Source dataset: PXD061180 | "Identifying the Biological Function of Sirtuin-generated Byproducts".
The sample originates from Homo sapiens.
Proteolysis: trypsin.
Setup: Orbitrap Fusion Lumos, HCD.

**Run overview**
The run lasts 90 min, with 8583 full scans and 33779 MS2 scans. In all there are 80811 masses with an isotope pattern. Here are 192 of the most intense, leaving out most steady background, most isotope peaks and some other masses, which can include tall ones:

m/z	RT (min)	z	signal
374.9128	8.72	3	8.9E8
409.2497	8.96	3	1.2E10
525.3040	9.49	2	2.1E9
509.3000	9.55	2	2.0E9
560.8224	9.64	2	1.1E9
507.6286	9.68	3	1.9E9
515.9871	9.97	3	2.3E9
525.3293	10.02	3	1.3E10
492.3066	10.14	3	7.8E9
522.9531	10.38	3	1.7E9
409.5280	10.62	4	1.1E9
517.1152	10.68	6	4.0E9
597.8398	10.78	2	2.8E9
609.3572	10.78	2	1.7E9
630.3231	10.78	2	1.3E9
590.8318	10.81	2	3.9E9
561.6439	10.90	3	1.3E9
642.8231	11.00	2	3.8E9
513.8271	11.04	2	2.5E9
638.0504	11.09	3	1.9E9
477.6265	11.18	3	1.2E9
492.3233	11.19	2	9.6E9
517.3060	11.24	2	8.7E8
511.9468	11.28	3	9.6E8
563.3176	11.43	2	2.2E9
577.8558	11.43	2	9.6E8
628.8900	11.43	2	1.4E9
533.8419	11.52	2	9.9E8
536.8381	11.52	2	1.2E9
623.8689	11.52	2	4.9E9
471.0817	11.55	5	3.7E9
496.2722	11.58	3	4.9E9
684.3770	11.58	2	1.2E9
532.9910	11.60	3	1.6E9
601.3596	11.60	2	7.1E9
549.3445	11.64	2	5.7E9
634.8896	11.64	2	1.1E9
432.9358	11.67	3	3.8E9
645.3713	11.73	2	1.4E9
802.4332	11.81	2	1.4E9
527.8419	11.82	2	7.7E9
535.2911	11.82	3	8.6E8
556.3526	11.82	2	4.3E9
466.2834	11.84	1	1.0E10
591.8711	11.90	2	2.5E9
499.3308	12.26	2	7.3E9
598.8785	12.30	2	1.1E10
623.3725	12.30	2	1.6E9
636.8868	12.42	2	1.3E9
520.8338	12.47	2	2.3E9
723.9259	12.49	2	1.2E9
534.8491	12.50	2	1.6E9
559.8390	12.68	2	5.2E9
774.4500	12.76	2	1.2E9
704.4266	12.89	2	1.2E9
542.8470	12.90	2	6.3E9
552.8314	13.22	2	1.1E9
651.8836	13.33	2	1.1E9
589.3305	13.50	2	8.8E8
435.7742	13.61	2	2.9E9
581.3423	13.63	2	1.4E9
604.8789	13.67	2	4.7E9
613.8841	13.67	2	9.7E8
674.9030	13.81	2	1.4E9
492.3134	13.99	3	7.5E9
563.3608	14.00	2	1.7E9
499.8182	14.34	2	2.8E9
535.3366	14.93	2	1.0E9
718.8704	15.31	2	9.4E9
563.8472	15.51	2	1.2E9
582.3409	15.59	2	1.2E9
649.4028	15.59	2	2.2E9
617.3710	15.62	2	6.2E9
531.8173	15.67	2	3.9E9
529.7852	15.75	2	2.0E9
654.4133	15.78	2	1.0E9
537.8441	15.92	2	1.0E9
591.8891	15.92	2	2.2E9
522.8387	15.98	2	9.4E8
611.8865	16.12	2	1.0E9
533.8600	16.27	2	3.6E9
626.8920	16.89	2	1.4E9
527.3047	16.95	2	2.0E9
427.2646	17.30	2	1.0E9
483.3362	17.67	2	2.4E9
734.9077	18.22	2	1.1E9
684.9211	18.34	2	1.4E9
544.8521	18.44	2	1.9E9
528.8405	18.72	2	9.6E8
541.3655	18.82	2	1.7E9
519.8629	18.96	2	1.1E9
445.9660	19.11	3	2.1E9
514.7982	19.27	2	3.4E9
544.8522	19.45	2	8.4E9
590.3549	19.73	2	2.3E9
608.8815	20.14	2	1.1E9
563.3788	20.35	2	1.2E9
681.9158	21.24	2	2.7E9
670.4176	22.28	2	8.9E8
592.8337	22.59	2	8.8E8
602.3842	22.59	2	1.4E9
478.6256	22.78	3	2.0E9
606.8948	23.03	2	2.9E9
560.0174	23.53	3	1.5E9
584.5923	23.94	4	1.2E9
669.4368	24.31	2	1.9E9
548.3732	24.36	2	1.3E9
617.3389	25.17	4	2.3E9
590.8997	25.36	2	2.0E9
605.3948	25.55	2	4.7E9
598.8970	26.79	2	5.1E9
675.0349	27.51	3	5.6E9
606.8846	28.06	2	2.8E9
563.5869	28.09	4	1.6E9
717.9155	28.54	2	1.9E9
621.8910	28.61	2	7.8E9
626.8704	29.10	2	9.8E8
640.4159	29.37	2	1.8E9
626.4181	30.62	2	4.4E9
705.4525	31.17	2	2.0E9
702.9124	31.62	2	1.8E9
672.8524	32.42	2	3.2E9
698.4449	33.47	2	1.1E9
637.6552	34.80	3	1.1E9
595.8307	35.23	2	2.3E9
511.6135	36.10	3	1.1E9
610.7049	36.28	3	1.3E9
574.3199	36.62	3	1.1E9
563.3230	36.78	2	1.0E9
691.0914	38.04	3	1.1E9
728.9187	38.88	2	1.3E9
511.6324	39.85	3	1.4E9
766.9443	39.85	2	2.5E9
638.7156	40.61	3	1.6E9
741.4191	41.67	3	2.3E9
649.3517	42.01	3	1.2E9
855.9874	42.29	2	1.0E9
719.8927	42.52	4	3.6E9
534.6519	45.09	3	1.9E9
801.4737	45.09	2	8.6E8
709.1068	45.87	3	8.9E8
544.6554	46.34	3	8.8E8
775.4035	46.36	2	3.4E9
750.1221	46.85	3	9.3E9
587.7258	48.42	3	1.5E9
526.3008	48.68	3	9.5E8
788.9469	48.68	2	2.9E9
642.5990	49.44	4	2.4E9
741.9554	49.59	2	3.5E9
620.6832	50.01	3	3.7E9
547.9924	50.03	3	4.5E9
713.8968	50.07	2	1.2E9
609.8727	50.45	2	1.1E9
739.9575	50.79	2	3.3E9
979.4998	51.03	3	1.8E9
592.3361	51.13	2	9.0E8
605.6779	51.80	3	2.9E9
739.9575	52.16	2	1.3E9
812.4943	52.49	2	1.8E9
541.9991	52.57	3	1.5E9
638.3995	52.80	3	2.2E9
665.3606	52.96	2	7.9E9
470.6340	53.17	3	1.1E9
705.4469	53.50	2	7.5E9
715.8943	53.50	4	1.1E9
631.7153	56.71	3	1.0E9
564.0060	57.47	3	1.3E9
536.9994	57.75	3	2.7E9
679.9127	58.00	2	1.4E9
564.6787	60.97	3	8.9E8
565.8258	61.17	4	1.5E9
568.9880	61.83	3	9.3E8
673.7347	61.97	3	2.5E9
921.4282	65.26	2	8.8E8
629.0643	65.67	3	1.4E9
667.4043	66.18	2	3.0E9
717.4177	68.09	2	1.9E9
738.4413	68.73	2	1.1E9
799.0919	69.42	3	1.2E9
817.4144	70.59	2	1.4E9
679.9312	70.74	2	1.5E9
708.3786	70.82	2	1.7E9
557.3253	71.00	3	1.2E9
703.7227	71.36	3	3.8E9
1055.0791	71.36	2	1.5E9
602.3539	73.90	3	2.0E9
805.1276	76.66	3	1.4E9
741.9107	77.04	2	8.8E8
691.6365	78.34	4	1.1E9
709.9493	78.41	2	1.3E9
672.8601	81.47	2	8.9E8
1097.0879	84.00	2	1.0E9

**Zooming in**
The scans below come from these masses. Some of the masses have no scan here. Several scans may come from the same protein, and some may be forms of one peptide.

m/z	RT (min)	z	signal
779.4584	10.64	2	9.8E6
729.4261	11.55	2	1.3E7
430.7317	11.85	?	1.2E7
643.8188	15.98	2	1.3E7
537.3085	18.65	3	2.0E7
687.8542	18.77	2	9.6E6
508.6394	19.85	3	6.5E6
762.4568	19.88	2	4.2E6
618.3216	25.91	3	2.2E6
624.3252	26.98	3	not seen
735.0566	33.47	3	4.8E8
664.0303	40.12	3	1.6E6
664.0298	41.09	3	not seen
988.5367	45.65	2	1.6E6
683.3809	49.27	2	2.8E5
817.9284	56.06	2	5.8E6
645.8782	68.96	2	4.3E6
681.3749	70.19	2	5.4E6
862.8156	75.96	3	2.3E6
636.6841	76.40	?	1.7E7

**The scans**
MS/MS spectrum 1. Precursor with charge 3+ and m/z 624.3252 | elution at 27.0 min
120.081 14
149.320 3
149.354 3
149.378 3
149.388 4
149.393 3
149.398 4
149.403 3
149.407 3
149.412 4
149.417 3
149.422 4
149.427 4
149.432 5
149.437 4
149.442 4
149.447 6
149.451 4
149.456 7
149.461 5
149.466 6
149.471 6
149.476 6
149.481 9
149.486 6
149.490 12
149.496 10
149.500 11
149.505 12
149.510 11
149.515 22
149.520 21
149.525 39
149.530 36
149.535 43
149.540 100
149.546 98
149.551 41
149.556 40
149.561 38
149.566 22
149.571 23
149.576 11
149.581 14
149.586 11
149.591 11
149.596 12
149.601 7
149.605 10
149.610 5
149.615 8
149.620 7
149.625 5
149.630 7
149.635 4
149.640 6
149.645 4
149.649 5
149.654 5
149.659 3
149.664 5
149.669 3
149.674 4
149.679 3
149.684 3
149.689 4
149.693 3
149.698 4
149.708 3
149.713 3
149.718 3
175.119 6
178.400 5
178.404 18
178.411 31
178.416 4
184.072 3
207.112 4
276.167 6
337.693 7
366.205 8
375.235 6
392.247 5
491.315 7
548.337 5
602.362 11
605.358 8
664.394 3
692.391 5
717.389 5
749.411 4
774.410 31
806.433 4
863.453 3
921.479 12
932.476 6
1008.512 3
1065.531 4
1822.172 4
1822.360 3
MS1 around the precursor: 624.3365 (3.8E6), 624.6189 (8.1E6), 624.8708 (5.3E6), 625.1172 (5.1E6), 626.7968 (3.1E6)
Identified fragments: y1 175.12 | y2 276.17 | y3 375.24 | y5 602.36 | y6 717.39 | y7 774.41 | y8 921.48 | y9 1008.51 | y10 1065.53 | b1 392.25 | b2 491.32 | b3 548.34 | b4 605.36 | b5 692.39 | b6 749.41 | b7 806.43 | b8 863.45 | b9-18 932.48 | a5 664.39 | imm(F) 120.08
Proposed peptide: (+304.21)-SVGGSGGGSFGDNLVTR
P(correct): 90%
Protein: Prelamin-A/C (LMNA, P02545)

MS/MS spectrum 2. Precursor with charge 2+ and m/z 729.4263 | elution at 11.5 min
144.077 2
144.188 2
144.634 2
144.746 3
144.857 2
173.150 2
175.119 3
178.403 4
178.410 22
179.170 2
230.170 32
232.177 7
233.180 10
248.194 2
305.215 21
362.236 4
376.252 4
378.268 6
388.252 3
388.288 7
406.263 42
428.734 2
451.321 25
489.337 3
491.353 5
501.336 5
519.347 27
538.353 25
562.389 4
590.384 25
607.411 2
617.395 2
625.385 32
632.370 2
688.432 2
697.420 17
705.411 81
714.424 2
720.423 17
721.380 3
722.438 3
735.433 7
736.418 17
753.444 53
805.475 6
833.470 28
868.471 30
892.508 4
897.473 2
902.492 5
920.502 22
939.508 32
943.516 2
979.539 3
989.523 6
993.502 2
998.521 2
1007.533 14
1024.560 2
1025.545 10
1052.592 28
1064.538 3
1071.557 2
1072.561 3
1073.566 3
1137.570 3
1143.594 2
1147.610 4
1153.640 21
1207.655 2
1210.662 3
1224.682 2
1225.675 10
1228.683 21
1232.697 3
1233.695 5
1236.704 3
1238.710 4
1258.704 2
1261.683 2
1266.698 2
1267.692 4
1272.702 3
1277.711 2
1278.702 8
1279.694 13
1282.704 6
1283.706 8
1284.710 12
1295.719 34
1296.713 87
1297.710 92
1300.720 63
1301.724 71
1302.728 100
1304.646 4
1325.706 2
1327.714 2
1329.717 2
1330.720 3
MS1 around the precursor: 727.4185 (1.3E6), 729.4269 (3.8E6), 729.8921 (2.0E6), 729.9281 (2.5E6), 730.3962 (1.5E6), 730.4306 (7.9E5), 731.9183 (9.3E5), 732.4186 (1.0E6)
Identified fragments: y1 451.32 | y2 538.35 | y3 625.39 | y4 753.44 | y5 868.47 | y6 939.51 | y7 1052.59 | b1 406.26 | b2 519.35 | b3 590.38 | b4 705.41 | b5 833.47 | b6 920.50 | b7 1007.53 | y4-18 735.43 | y4-17 736.42 | b2-18 501.34 | b6-18 902.49 | b7-18 989.52 | a1 378.27 | a2 491.35 | a3 562.39 | a5 805.48 | a6 892.51 | a7 979.54 | precursor-18^2+ 720.42 | tag ion 305.22
Proposed peptide: (+304.21)-TLADQSSK(+304.21)
P(correct): 99%
Protein: Fatty acid CoA ligase Acsl3 (ACSL3, O95573)

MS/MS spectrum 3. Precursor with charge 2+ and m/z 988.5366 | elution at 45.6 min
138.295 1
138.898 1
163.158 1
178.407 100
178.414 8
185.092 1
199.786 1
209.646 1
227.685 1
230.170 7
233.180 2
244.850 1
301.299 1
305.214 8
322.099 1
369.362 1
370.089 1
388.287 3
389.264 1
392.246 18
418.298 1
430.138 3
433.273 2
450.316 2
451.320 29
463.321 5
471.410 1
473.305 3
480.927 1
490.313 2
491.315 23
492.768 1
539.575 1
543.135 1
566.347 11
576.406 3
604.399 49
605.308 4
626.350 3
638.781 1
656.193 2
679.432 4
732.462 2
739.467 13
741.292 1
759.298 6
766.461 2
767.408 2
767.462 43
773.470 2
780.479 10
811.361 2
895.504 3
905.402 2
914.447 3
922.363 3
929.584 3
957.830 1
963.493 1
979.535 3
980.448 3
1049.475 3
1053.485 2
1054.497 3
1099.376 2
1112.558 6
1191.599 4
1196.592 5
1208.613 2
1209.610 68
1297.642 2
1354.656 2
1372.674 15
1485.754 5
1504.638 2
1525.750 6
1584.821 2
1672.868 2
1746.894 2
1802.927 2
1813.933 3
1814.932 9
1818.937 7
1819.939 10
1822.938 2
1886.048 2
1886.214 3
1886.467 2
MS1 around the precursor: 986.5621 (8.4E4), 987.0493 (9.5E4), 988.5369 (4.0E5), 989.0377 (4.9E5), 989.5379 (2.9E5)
Identified fragments: y1 451.32 | y2 566.35 | y3 679.43 | y4 780.48 | y5 895.50 | y7 1112.56 | y8 1209.61 | y8^2+ 605.31 | y9 1372.67 | y10 1485.75 | y11 1584.82 | b1 392.25 | b2 491.32 | b3 604.40 | b4 767.46 | b8 1196.59 | b9 1297.64 | b11 1525.75 | y8-18 1191.60 | y9-18 1354.66 | b2-18 473.31 | a2 463.32 | a3 576.41 | a4 739.47 | precursor-18^2+ 979.54 | PGC(+57.02)D internal 430.14 | tag ion 305.21
Proposed peptide: (+304.21)-SVLYPGC(+57.02)DTLDK(+304.21)
P(correct): 99%
Protein: Fatty acid CoA ligase Acsl3 (ACSL3, O95573)

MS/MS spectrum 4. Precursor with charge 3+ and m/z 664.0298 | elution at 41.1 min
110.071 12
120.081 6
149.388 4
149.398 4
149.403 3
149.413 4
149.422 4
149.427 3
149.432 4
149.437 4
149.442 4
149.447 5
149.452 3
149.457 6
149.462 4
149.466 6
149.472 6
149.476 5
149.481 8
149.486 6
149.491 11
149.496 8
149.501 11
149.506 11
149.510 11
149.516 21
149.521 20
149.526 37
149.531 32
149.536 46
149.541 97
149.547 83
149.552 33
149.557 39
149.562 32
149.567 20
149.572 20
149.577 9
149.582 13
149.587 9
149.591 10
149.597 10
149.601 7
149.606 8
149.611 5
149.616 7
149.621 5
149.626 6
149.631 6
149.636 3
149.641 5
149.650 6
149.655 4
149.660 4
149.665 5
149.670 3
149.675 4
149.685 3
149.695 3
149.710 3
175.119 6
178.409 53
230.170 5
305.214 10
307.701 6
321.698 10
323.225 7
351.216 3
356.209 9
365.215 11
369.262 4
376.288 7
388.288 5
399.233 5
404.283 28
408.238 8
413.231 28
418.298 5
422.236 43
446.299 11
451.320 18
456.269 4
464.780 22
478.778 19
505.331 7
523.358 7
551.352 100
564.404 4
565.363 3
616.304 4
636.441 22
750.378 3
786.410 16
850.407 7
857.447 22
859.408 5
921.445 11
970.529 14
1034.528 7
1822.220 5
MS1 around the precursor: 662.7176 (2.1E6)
Identified fragments: y1 175.12 | y8 850.41 | y9 921.45 | y10 1034.53 | b1 418.30 | b2 505.33 | b3^2+ 321.70 | b4^2+ 365.22 | b5^2+ 422.24 | b6^2+ 478.78 | y6-64 616.30 | y8-64 786.41 | y9-64 857.45 | y10-64 970.53 | b4-18^2+ 356.21 | b5-18^2+ 413.23 | imm(H) 110.07 | tag ion 305.21
Proposed peptide: (+304.21)-ISHSNIIAGITGM(+15.99)AER
P(correct): 65%
Protein: Fatty acid CoA ligase Acsl3 (ACSL3, O95573), if the peptide is right

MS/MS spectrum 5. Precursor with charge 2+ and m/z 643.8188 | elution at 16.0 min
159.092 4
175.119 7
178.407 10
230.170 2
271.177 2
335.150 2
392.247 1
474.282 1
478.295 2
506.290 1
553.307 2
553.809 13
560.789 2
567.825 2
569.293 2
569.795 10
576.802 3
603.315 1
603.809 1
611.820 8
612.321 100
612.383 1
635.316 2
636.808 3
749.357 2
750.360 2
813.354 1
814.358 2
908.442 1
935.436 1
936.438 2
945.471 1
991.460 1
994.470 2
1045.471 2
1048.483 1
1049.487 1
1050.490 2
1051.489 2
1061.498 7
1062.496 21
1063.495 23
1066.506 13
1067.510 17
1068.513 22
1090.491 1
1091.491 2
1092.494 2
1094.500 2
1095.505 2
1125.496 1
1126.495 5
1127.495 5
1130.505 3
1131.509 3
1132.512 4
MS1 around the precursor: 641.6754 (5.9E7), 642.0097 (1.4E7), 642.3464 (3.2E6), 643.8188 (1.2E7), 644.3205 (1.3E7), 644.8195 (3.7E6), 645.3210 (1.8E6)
Identified fragments: y1 175.12 | y3 474.28 | b1 392.25 | b2 506.29 | b4 813.35 | y2-17 271.18 | b4-64 749.36 | b5-64 935.44 | b6-18 1094.50 | a2 478.30 | precursor-64^2+ 611.82 | imm(W) 159.09 | b6-18 isotope 1095.51
Proposed peptide: (+304.21)-SNM(+15.99)C(+57.02)WLR
P(correct): 90%
Protein: Mitochondrial-processing peptidase subunit beta (PMPCB, O75439)

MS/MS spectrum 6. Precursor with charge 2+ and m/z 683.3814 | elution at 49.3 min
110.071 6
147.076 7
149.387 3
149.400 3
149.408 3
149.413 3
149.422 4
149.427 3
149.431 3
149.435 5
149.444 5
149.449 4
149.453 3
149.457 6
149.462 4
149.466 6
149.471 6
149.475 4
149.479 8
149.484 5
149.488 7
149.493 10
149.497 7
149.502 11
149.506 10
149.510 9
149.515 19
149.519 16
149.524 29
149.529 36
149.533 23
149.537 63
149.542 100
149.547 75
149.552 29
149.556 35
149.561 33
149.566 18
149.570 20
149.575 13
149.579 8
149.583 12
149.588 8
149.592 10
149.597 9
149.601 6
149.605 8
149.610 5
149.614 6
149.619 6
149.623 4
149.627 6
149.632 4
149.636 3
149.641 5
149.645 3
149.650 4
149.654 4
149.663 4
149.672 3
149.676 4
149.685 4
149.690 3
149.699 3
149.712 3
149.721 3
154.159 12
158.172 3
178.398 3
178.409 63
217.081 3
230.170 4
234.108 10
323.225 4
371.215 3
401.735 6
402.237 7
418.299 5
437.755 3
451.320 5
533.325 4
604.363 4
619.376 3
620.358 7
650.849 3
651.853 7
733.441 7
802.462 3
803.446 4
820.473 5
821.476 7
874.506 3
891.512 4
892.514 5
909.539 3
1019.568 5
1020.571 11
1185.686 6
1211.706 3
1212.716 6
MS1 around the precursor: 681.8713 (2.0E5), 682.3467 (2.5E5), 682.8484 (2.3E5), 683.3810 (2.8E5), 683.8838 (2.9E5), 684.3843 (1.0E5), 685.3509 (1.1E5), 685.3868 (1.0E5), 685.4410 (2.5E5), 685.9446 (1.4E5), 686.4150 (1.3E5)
Identified fragments: y1 147.08 | y2 234.11 | b1 418.30 | b2 533.33 | b3 620.36 | b4 733.44 | b5 820.47 | b6 891.51 | b7 1019.57 | y2-17 217.08 | b5-18 802.46
Proposed peptide: (+304.21)-IDSLSAQLSQ
P(correct): 90%
Protein: Prelamin-A/C (LMNA, P02545)

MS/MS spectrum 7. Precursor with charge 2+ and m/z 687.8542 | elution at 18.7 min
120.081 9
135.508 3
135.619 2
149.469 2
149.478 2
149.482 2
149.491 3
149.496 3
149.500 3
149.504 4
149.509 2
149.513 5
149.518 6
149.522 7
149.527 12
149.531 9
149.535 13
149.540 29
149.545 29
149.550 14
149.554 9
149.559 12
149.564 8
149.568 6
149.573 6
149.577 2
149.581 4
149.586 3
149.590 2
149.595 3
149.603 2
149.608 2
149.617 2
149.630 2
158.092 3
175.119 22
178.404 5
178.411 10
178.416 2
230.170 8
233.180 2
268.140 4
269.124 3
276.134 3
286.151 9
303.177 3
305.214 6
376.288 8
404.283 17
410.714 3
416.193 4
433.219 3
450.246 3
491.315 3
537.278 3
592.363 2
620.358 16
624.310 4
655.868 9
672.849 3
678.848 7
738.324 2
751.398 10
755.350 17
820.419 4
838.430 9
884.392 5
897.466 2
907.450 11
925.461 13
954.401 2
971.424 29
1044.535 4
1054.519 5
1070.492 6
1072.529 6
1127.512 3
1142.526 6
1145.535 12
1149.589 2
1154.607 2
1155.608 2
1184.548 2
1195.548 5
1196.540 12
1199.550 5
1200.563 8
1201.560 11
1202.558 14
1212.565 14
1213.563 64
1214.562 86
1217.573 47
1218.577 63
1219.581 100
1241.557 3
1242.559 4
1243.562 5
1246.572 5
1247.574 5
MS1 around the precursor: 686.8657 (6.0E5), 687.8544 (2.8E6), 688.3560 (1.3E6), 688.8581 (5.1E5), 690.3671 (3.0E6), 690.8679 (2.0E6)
Identified fragments: y1 175.12 | y2 303.18 | y3 450.25 | y4 537.28 | y5 624.31 | y6 755.35 | y7 884.39 | y8 971.42 | b1 404.28 | b2 491.32 | b3 620.36 | b4 751.40 | b5 838.43 | b6 925.46 | b7 1072.53 | y1-17 158.09 | y2-17 286.15 | y3-17 433.22 | y6-17 738.32 | y8-17 954.40 | b5-18 820.42 | b6-18 907.45 | b7-18 1054.52 | a1 376.29 | a3 592.36 | a6 897.47 | a7 1044.54 | precursor-18^2+ 678.85 | imm(F) 120.08 | tag ion 305.21
Proposed peptide: (+304.21)-VSEMSSFQR
P(correct): 99%
Protein: Fatty acid CoA ligase Acsl3 (ACSL3, O95573)

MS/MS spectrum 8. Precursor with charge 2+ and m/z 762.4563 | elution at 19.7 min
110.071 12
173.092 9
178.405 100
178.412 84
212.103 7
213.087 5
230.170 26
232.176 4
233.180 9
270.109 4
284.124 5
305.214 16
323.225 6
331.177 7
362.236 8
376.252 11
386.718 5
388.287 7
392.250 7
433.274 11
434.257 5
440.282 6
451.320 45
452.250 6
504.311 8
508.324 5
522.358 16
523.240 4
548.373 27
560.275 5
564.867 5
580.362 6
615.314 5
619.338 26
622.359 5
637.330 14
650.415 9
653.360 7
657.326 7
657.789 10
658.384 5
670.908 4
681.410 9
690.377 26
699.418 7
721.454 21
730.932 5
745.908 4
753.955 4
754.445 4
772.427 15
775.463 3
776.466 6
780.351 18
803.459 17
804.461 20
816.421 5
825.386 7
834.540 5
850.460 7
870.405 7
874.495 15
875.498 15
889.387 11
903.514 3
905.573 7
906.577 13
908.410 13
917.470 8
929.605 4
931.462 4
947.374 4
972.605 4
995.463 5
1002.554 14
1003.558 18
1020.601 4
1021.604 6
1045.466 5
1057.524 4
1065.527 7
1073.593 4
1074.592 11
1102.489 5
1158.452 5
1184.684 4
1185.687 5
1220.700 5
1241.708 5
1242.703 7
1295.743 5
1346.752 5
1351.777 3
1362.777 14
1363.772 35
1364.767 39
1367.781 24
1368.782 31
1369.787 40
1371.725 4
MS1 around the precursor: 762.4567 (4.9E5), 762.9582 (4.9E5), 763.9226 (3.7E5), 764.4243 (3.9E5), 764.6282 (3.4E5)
Identified fragments: y1 451.32 | y2 522.36 | y3 650.42 | y4 721.45 | y5 834.54 | y6 905.57 | y7 1020.60 | b1 362.24 | b2 433.27 | b3 504.31 | b4 619.34 | b5 690.38 | b6 803.46 | b7 874.50 | b8 1002.55 | b9 1073.59 | a6 775.46 | tag ion 305.21 | b7 isotope 875.50 | b8 isotope 1003.56
Proposed peptide: (+304.21)-GAADAIAQAK(+304.21)
P(correct): 99%
Protein: Dihydropyrimidinase-related protein 4 (DPYSL4, O14531)

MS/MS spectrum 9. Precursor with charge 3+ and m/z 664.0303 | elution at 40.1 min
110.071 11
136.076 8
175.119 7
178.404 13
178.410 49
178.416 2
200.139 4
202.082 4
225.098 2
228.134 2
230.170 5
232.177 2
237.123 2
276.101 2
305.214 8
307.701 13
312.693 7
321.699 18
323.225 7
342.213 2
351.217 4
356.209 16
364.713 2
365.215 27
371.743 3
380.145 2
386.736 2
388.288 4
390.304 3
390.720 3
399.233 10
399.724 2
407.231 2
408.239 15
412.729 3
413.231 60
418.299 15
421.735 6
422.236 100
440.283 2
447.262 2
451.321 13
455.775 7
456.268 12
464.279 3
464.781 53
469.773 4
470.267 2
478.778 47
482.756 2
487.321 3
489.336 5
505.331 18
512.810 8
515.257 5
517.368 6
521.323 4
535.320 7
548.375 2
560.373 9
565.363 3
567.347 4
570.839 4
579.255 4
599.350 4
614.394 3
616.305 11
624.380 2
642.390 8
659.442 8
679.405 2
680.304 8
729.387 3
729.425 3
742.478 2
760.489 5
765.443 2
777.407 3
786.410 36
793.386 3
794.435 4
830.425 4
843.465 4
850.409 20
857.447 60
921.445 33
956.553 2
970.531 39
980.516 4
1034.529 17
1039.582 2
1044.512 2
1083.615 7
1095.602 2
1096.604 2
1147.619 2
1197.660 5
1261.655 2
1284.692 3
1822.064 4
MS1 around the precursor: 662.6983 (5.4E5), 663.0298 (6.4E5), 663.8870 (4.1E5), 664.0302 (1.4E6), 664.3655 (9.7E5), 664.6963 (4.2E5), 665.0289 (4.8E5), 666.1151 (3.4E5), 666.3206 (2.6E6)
Identified fragments: y1 175.12 | y5 579.26 | y6 680.30 | y7 793.39 | y8 850.41 | y9 921.45 | y10 1034.53 | y11 1147.62 | y12 1261.66 | b1 418.30 | b2 505.33 | b3 642.39 | b3^2+ 321.70 | b4 729.43 | b4^2+ 365.22 | b5 843.47 | b5^2+ 422.24 | b6 956.55 | b6^2+ 478.78 | b7^2+ 535.32 | b8^2+ 570.84 | b9^2+ 599.35 | y5-64 515.26 | y6-64 616.31 | y7-64 729.39 | y8-64 786.41 | y9-64 857.45 | y10-64 970.53 | y11-64 1083.62 | y12-64 1197.66 | y13-64 1284.69 | b2-18 487.32 | b3-18 624.38 | b3-18^2+ 312.69 | b4-18^2+ 356.21 | b5-18^2+ 413.23 | b6-18^2+ 469.77 | b6-17^2+ 470.27 | a1 390.30 | a3 614.39 | NI-28 internal 200.14 | SN internal 202.08 | SH internal 225.10 | NI internal 228.13 | GM(+15.99)A internal 276.10 | imm(H) 110.07 | tag ion 305.21
Proposed peptide: (+304.21)-ISHSNIIAGITGM(+15.99)AER
P(correct): 99%
Protein: Fatty acid CoA ligase Acsl3 (ACSL3, O95573)

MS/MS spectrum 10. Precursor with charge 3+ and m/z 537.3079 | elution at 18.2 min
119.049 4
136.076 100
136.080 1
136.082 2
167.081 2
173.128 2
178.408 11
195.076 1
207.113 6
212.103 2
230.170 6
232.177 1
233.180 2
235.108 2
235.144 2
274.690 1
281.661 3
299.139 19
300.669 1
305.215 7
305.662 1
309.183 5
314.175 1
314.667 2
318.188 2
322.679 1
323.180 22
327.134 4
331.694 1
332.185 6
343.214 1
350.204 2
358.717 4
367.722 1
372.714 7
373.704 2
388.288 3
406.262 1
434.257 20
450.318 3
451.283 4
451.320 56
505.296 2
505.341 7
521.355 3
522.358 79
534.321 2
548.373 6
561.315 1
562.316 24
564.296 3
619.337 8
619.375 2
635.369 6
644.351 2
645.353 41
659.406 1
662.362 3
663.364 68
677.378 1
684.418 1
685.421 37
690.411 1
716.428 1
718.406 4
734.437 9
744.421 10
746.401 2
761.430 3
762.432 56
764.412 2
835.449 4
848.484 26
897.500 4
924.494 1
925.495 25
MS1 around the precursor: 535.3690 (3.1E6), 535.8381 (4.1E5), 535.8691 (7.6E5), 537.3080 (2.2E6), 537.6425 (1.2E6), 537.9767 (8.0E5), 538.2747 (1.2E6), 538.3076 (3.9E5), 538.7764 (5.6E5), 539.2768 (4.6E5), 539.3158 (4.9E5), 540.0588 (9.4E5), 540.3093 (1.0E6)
Identified fragments: y1 451.32 | y2 522.36 | y3 685.42 | y3^2+ 343.21 | y4 848.48 | y6^3+ 350.20 | b1 434.26 | b2 562.32 | b3 663.36 | b4 762.43 | b5 925.50 | b3-18 645.35 | b4-18 744.42 | a1 406.26 | a2 534.32 | a3 635.37 | a4 734.44 | a5 897.50 | YA-28 internal 207.11 | YA internal 235.11 | YY-28 internal 299.14 | YY internal 327.13 | imm(Y) 136.08 | tag ion 305.22
Proposed peptide: (+304.21)-EQTVYYAK(+304.21)
P(correct): 99%
Protein: Mitochondrial-processing peptidase subunit beta (PMPCB, O75439)

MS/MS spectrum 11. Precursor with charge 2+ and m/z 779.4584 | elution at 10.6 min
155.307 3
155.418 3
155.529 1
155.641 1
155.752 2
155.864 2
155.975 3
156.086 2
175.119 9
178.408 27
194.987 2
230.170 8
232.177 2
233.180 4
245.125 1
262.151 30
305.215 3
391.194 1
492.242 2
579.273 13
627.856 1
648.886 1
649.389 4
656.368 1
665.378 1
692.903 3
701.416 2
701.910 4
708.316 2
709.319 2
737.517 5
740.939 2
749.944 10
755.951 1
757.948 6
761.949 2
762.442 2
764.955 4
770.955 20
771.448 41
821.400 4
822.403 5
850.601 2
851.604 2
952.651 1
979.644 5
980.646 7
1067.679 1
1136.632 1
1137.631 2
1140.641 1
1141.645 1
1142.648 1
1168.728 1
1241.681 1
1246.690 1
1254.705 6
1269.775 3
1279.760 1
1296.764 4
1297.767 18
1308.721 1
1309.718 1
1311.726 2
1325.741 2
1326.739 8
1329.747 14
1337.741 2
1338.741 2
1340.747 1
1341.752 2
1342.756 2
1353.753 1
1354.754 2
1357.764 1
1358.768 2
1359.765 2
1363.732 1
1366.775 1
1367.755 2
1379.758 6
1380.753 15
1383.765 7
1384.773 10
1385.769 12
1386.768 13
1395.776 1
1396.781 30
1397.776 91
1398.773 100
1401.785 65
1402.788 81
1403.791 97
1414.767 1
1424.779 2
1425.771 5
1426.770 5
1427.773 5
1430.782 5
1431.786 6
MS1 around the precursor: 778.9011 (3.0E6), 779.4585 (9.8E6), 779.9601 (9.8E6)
Identified fragments: y1 175.12 | y2 262.15 | y3 391.19 | y4 492.24 | y5 579.27 | y6 708.32 | y7 821.40 | b1 737.52 | b2 850.60 | b3 979.64 | b6 1296.76 | b6^2+ 648.89 | y2-17 245.13 | b7-17 1366.78 | tag ion 305.22
Proposed peptide: (+304.21)-K(+304.21)LESTESR
P(correct): 90%
Protein: Prelamin-A/C (LMNA, P02545)

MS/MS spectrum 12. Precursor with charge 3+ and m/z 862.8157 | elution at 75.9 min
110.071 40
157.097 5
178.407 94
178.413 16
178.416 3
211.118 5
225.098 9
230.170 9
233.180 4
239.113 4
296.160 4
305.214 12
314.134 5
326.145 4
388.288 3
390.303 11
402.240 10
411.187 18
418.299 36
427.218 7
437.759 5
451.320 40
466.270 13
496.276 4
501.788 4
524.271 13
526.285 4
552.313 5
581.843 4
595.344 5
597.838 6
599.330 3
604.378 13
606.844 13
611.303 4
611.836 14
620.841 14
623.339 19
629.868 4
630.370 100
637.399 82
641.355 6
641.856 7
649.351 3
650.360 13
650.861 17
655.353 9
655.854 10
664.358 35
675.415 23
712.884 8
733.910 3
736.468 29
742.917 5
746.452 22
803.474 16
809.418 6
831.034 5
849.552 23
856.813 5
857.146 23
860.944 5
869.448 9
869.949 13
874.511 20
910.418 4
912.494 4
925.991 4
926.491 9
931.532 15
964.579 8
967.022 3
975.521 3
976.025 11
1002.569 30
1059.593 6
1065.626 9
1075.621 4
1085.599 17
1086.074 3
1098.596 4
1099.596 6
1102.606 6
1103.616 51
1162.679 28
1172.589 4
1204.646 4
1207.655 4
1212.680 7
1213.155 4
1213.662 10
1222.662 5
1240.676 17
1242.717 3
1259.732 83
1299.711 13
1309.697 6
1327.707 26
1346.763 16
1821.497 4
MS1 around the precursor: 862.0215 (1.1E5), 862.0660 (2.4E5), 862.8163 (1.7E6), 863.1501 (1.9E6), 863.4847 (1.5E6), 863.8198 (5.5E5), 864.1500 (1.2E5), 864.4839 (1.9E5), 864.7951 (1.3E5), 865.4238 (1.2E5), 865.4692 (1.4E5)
Identified fragments: y1 451.32 | y2 637.40 | y3 736.47 | y4 849.55 | y5 964.58 | y6 1065.63 | y7 1162.68 | y7^2+ 581.84 | y8 1259.73 | y8^2+ 630.37 | y9 1346.76 | b1 418.30 | b2 604.38 | b3 675.42 | b4 746.45 | b5 803.47 | b6 874.51 | b7 931.53 | b8 1002.57 | b9 1103.62 | b10 1240.68 | b10^2+ 620.84 | b11 1327.71 | b11^2+ 664.36 | b12^2+ 712.88 | b15^2+ 869.45 | b16^2+ 925.99 | b17^2+ 975.52 | b9-18 1085.60 | b10-18 1222.66 | b10-18^2+ 611.84 | b11-18 1309.70 | b11-18^2+ 655.35 | a1 390.30 | a9 1075.62 | a10 1212.68 | a11 1299.71 | precursor-18^3+ 856.81 | precursor-17^3+ 857.15 | TH-28 internal 211.12 | HS internal 225.10 | TH internal 239.11 | PPT internal 296.16 | PTD internal 314.13 | THS internal 326.15 | PPTD internal 411.19 | PTDL internal 427.22 | PPTDL internal 524.27 | PTDLV internal 526.29 | PPTDLV internal 623.34 | imm(H) 110.07 | tag ion 305.21 | b11-18^2+ isotope 655.85 | b15^2+ isotope 869.95
Proposed peptide: (+304.21)-IWAAGAGATHSPPTDLVWK(+304.21)
P(correct): 99%
Protein: Prelamin-A/C (LMNA, P02545)

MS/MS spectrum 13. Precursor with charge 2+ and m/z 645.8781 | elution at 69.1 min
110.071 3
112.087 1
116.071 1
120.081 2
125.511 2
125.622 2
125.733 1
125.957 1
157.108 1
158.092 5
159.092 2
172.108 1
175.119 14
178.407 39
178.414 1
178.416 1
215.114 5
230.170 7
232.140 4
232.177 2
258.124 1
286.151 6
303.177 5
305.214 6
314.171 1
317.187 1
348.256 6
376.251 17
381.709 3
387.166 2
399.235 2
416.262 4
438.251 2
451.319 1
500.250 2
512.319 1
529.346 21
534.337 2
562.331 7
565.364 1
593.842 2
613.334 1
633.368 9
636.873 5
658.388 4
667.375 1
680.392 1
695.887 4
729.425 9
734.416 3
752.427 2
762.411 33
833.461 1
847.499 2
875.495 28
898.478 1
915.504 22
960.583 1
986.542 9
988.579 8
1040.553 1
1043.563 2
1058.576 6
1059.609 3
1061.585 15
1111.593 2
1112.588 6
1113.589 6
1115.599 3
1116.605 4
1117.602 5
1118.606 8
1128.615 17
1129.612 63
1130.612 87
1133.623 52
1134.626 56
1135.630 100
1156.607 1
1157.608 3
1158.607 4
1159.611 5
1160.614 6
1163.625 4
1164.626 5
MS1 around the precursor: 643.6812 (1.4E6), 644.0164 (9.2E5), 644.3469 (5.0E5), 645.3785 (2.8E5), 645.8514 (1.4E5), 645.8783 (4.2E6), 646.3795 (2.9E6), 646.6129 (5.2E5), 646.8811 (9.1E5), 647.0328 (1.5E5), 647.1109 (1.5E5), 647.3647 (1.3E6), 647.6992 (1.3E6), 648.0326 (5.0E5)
Identified fragments: y1 175.12 | y2 232.14 | y3 303.18 | y4 416.26 | y5 529.35 | y6 658.39 | y7 729.43 | y8 915.50 | b1 376.25 | b2 562.33 | b3 633.37 | b4 762.41 | b5 875.50 | b6 988.58 | b7 1059.61 | y1-18 157.11 | y1-17 158.09 | y2-17 215.11 | y3-17 286.15 | y4-17 399.24 | y5-17 512.32 | y8-17 898.48 | a1 348.26 | a2 534.34 | a4 734.42 | a5 847.50 | a6 960.58 | precursor-18^2+ 636.87 | AEL internal 314.17 | WAE internal 387.17 | WAEL internal 500.25 | imm(R-17) 112.09 | imm(W) 159.09 | tag ion 305.21
Proposed peptide: (+304.21)-AWAELLAGR
P(correct): 99%
Protein: Fanconi anemia group A protein (FANCA, O15360)

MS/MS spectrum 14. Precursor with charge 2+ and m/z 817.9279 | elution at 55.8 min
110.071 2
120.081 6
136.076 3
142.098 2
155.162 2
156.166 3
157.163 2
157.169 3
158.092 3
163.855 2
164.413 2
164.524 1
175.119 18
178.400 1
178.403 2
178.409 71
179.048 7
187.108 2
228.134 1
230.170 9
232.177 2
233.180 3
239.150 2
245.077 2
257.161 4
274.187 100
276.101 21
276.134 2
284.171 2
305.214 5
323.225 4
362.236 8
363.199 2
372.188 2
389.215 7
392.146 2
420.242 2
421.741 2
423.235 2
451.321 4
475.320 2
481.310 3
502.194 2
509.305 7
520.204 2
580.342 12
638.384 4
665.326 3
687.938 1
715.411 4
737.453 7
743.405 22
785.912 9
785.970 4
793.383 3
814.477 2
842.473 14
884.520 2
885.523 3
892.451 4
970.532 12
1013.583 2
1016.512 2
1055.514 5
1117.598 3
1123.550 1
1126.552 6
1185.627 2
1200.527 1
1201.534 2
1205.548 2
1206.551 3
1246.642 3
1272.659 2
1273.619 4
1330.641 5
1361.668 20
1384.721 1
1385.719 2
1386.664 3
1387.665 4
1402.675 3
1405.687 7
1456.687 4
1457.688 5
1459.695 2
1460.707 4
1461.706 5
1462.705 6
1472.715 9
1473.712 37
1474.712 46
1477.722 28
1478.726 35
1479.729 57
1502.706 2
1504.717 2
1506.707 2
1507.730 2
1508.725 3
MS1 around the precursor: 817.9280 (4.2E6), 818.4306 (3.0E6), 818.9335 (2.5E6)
Identified fragments: y1 175.12 | y2 274.19 | y3 389.22 | y5 665.33 | y6 793.38 | y7 892.45 | y8 1055.51 | y9 1126.55 | y10 1273.62 | b1 362.24 | b2 509.31 | b3 580.34 | b4 743.41 | b5 842.47 | b6 970.53 | b7 1117.60 | b8 1246.64 | b9 1361.67 | y1-17 158.09 | y2-17 257.16 | y3-17 372.19 | a2 481.31 | a4 715.41 | a5 814.48 | FED internal 392.15 | QFED internal 520.20 | imm(F) 120.08 | imm(Y) 136.08 | tag ion 305.21
Proposed peptide: (+304.21)-GFAYVQFEDVR
P(correct): 99%
Protein: Serine/arginine-rich splicing factor 10 (SRSF10, O75494) (or a close relative)

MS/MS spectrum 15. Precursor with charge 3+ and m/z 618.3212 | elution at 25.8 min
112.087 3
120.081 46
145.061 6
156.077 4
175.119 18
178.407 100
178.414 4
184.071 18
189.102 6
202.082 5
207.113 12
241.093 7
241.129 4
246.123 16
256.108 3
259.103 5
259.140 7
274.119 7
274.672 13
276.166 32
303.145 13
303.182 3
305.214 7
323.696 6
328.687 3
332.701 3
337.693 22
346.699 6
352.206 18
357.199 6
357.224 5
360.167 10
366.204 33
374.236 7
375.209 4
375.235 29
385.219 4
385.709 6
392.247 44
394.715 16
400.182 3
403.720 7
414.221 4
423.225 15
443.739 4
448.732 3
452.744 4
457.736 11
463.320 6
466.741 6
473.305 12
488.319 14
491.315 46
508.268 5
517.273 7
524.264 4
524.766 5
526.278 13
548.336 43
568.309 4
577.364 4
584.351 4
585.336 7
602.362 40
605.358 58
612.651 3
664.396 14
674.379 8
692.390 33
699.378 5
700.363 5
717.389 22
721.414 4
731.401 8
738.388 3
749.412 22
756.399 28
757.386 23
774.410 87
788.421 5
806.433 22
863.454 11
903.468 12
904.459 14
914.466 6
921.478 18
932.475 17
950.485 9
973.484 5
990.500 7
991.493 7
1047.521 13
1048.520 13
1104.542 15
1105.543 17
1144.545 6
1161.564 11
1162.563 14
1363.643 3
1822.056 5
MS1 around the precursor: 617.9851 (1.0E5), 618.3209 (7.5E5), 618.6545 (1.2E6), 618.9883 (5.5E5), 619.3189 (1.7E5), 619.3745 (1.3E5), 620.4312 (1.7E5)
Compared with scan 1, this peptide measures about 18.01 Da lighter. Shared peaks include scan 1's b8, y1, y2, y3, y5, y6, y7 and y8. Shifted by that mass: that scan's y9 to 990.50, y10 to 1047.52.
Identified fragments: y1 175.12 | y2 276.17 | y3 375.24 | y4 488.32 | y5 602.36 | y6 717.39 | y7 774.41 | y8 921.48 | y9 990.50 | y10 1047.52 | y10^2+ 524.26 | y11 1104.54 | y12 1161.56 | b1 392.25 | b2 491.32 | b3 548.34 | b4 605.36 | b5 692.39 | b6 749.41 | b7 806.43 | b8 863.45 | b9 932.48 | y2-17 259.14 | y3-18 357.22 | y5-18 584.35 | y5-17 585.34 | y6-18 699.38 | y6-17 700.36 | y7-18 756.40 | y7-17 757.39 | y8-18 903.47 | y8-17 904.46 | y12-17 1144.55 | b2-18 473.31 | b5-18 674.38 | b6-18 731.40 | b7-18 788.42 | b9-18 914.47 | a2 463.32 | a4 577.36 | a5 664.40 | a6 721.41 | precursor-17^3+ 612.65 | GS internal 145.06 | GGS(-18.01) internal 184.07 | GGS internal 202.08 | GGGS(-18.01) internal 241.09 | GS(-18.01)F-18 internal 256.11 | GGSG internal 259.10 | GS(-18.01)F internal 274.12 | GDNL internal 400.18 | imm(R-17) 112.09 | imm(F) 120.08 | tag ion 305.21 | y10^2+ isotope 524.77 | y10 isotope 1048.52 | y11 isotope 1105.54 | y12 isotope 1162.56
Proposed peptide: (+304.21)-SVGGSGGGS(-18.01)FGDNLVTR
P(correct): 90%
Protein: Prelamin-A/C (LMNA, P02545)

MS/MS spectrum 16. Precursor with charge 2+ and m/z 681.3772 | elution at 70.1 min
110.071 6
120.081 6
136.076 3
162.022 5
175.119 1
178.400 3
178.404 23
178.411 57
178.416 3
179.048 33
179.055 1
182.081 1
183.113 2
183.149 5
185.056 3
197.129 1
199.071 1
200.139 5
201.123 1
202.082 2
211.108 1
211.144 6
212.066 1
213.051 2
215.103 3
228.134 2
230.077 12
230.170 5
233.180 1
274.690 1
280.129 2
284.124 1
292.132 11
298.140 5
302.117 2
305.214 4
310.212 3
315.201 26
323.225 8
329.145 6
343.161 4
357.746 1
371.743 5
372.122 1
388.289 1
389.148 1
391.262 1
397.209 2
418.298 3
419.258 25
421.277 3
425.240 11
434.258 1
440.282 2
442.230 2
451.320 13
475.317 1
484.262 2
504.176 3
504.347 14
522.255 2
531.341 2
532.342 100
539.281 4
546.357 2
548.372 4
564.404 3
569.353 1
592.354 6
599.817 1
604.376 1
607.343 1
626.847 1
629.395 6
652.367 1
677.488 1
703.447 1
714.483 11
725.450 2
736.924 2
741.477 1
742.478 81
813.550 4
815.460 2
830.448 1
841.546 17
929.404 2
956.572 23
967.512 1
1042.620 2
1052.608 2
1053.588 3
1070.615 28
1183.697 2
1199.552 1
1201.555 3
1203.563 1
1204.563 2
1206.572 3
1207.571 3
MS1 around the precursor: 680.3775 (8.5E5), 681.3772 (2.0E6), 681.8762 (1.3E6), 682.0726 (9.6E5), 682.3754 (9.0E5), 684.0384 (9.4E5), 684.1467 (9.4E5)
Identified fragments: y1 179.05 | y2 292.13 | b1 419.26 | b2 532.34 | b3 629.40 | b4 742.48 | b5 841.55 | b6 956.57 | b7 1070.62 | b8 1183.70 | y3-17 389.15 | y4-17 504.18 | b4-17 725.45 | b7-18 1052.61 | b7-17 1053.59 | a1 391.26 | a2 504.35 | a4 714.48 | a5 813.55 | a7 1042.62 | LP-28 internal 183.15 | NI-28 internal 200.14 | DN-28 internal 202.08 | LP internal 211.14 | VD internal 215.10 | NI internal 228.13 | DN internal 230.08 | PLV internal 310.21 | VDN internal 329.15 | DNI internal 343.16 | PLVD internal 425.24 | LVDN internal 442.23 | PLVDN internal 539.28 | PLVDNI internal 652.37 | tag ion 305.21
Proposed peptide: (+304.21)-NLPLVDNIC(+57.02)
P(correct): 99%
Protein: Fatty acid CoA ligase Acsl3 (ACSL3, O95573)

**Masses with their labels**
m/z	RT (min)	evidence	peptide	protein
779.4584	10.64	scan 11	(+304.21)-K(+304.21)LESTESR	LMNA
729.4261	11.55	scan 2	(+304.21)-TLADQSSK(+304.21)	ACSL3
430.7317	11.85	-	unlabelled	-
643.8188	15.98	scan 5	(+304.21)-SNM(+15.99)C(+57.02)WLR	PMPCB
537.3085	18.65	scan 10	(+304.21)-EQTVYYAK(+304.21)	PMPCB
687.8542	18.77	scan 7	(+304.21)-VSEMSSFQR	ACSL3
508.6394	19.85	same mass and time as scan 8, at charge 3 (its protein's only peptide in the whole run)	(+304.21)-GAADAIAQAK(+304.21)	DPYSL4 (rests on one peptide)
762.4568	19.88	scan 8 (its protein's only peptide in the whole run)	(+304.21)-GAADAIAQAK(+304.21)	DPYSL4 (rests on one peptide)
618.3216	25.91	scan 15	(+304.21)-SVGGSGGGS(-18.01)FGDNLVTR	LMNA
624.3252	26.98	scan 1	(+304.21)-SVGGSGGGSFGDNLVTR	LMNA
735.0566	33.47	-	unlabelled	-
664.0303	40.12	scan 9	(+304.21)-ISHSNIIAGITGM(+15.99)AER	ACSL3
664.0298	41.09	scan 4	(+304.21)-ISHSNIIAGITGM(+15.99)AER (uncertain)	ACSL3, if the peptide is right
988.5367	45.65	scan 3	(+304.21)-SVLYPGC(+57.02)DTLDK(+304.21)	ACSL3
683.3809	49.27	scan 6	(+304.21)-IDSLSAQLSQ	LMNA
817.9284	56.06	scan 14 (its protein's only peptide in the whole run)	(+304.21)-GFAYVQFEDVR	SRSF10 (or a close relative) (rests on one peptide)
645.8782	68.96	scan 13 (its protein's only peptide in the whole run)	(+304.21)-AWAELLAGR	FANCA (rests on one peptide)
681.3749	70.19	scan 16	(+304.21)-NLPLVDNIC(+57.02)	ACSL3
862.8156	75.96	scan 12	(+304.21)-IWAAGAGATHSPPTDLVWK(+304.21)	LMNA
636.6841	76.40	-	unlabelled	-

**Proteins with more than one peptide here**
- Scans 1, 6, 11, 12 and 15: 4 peptides of Prelamin-A/C (LMNA, P02545). These scans cover residues 299-308, 420-427, 497-515 and 628-644 of its 664 residues.
- Scans 2, 3, 7, 9 and 16: 5 peptides of Fatty acid CoA ligase Acsl3 (ACSL3, O95573). These scans cover residues 79-90, 299-314, 356-363, 398-406 and 603-611 of its 720 residues. Scan 4 may belong here too.
- Scans 5 and 10: 2 peptides of Mitochondrial-processing peptidase subunit beta (PMPCB, O75439). These scans cover residues 137-144 and 482-488 of its 489 residues.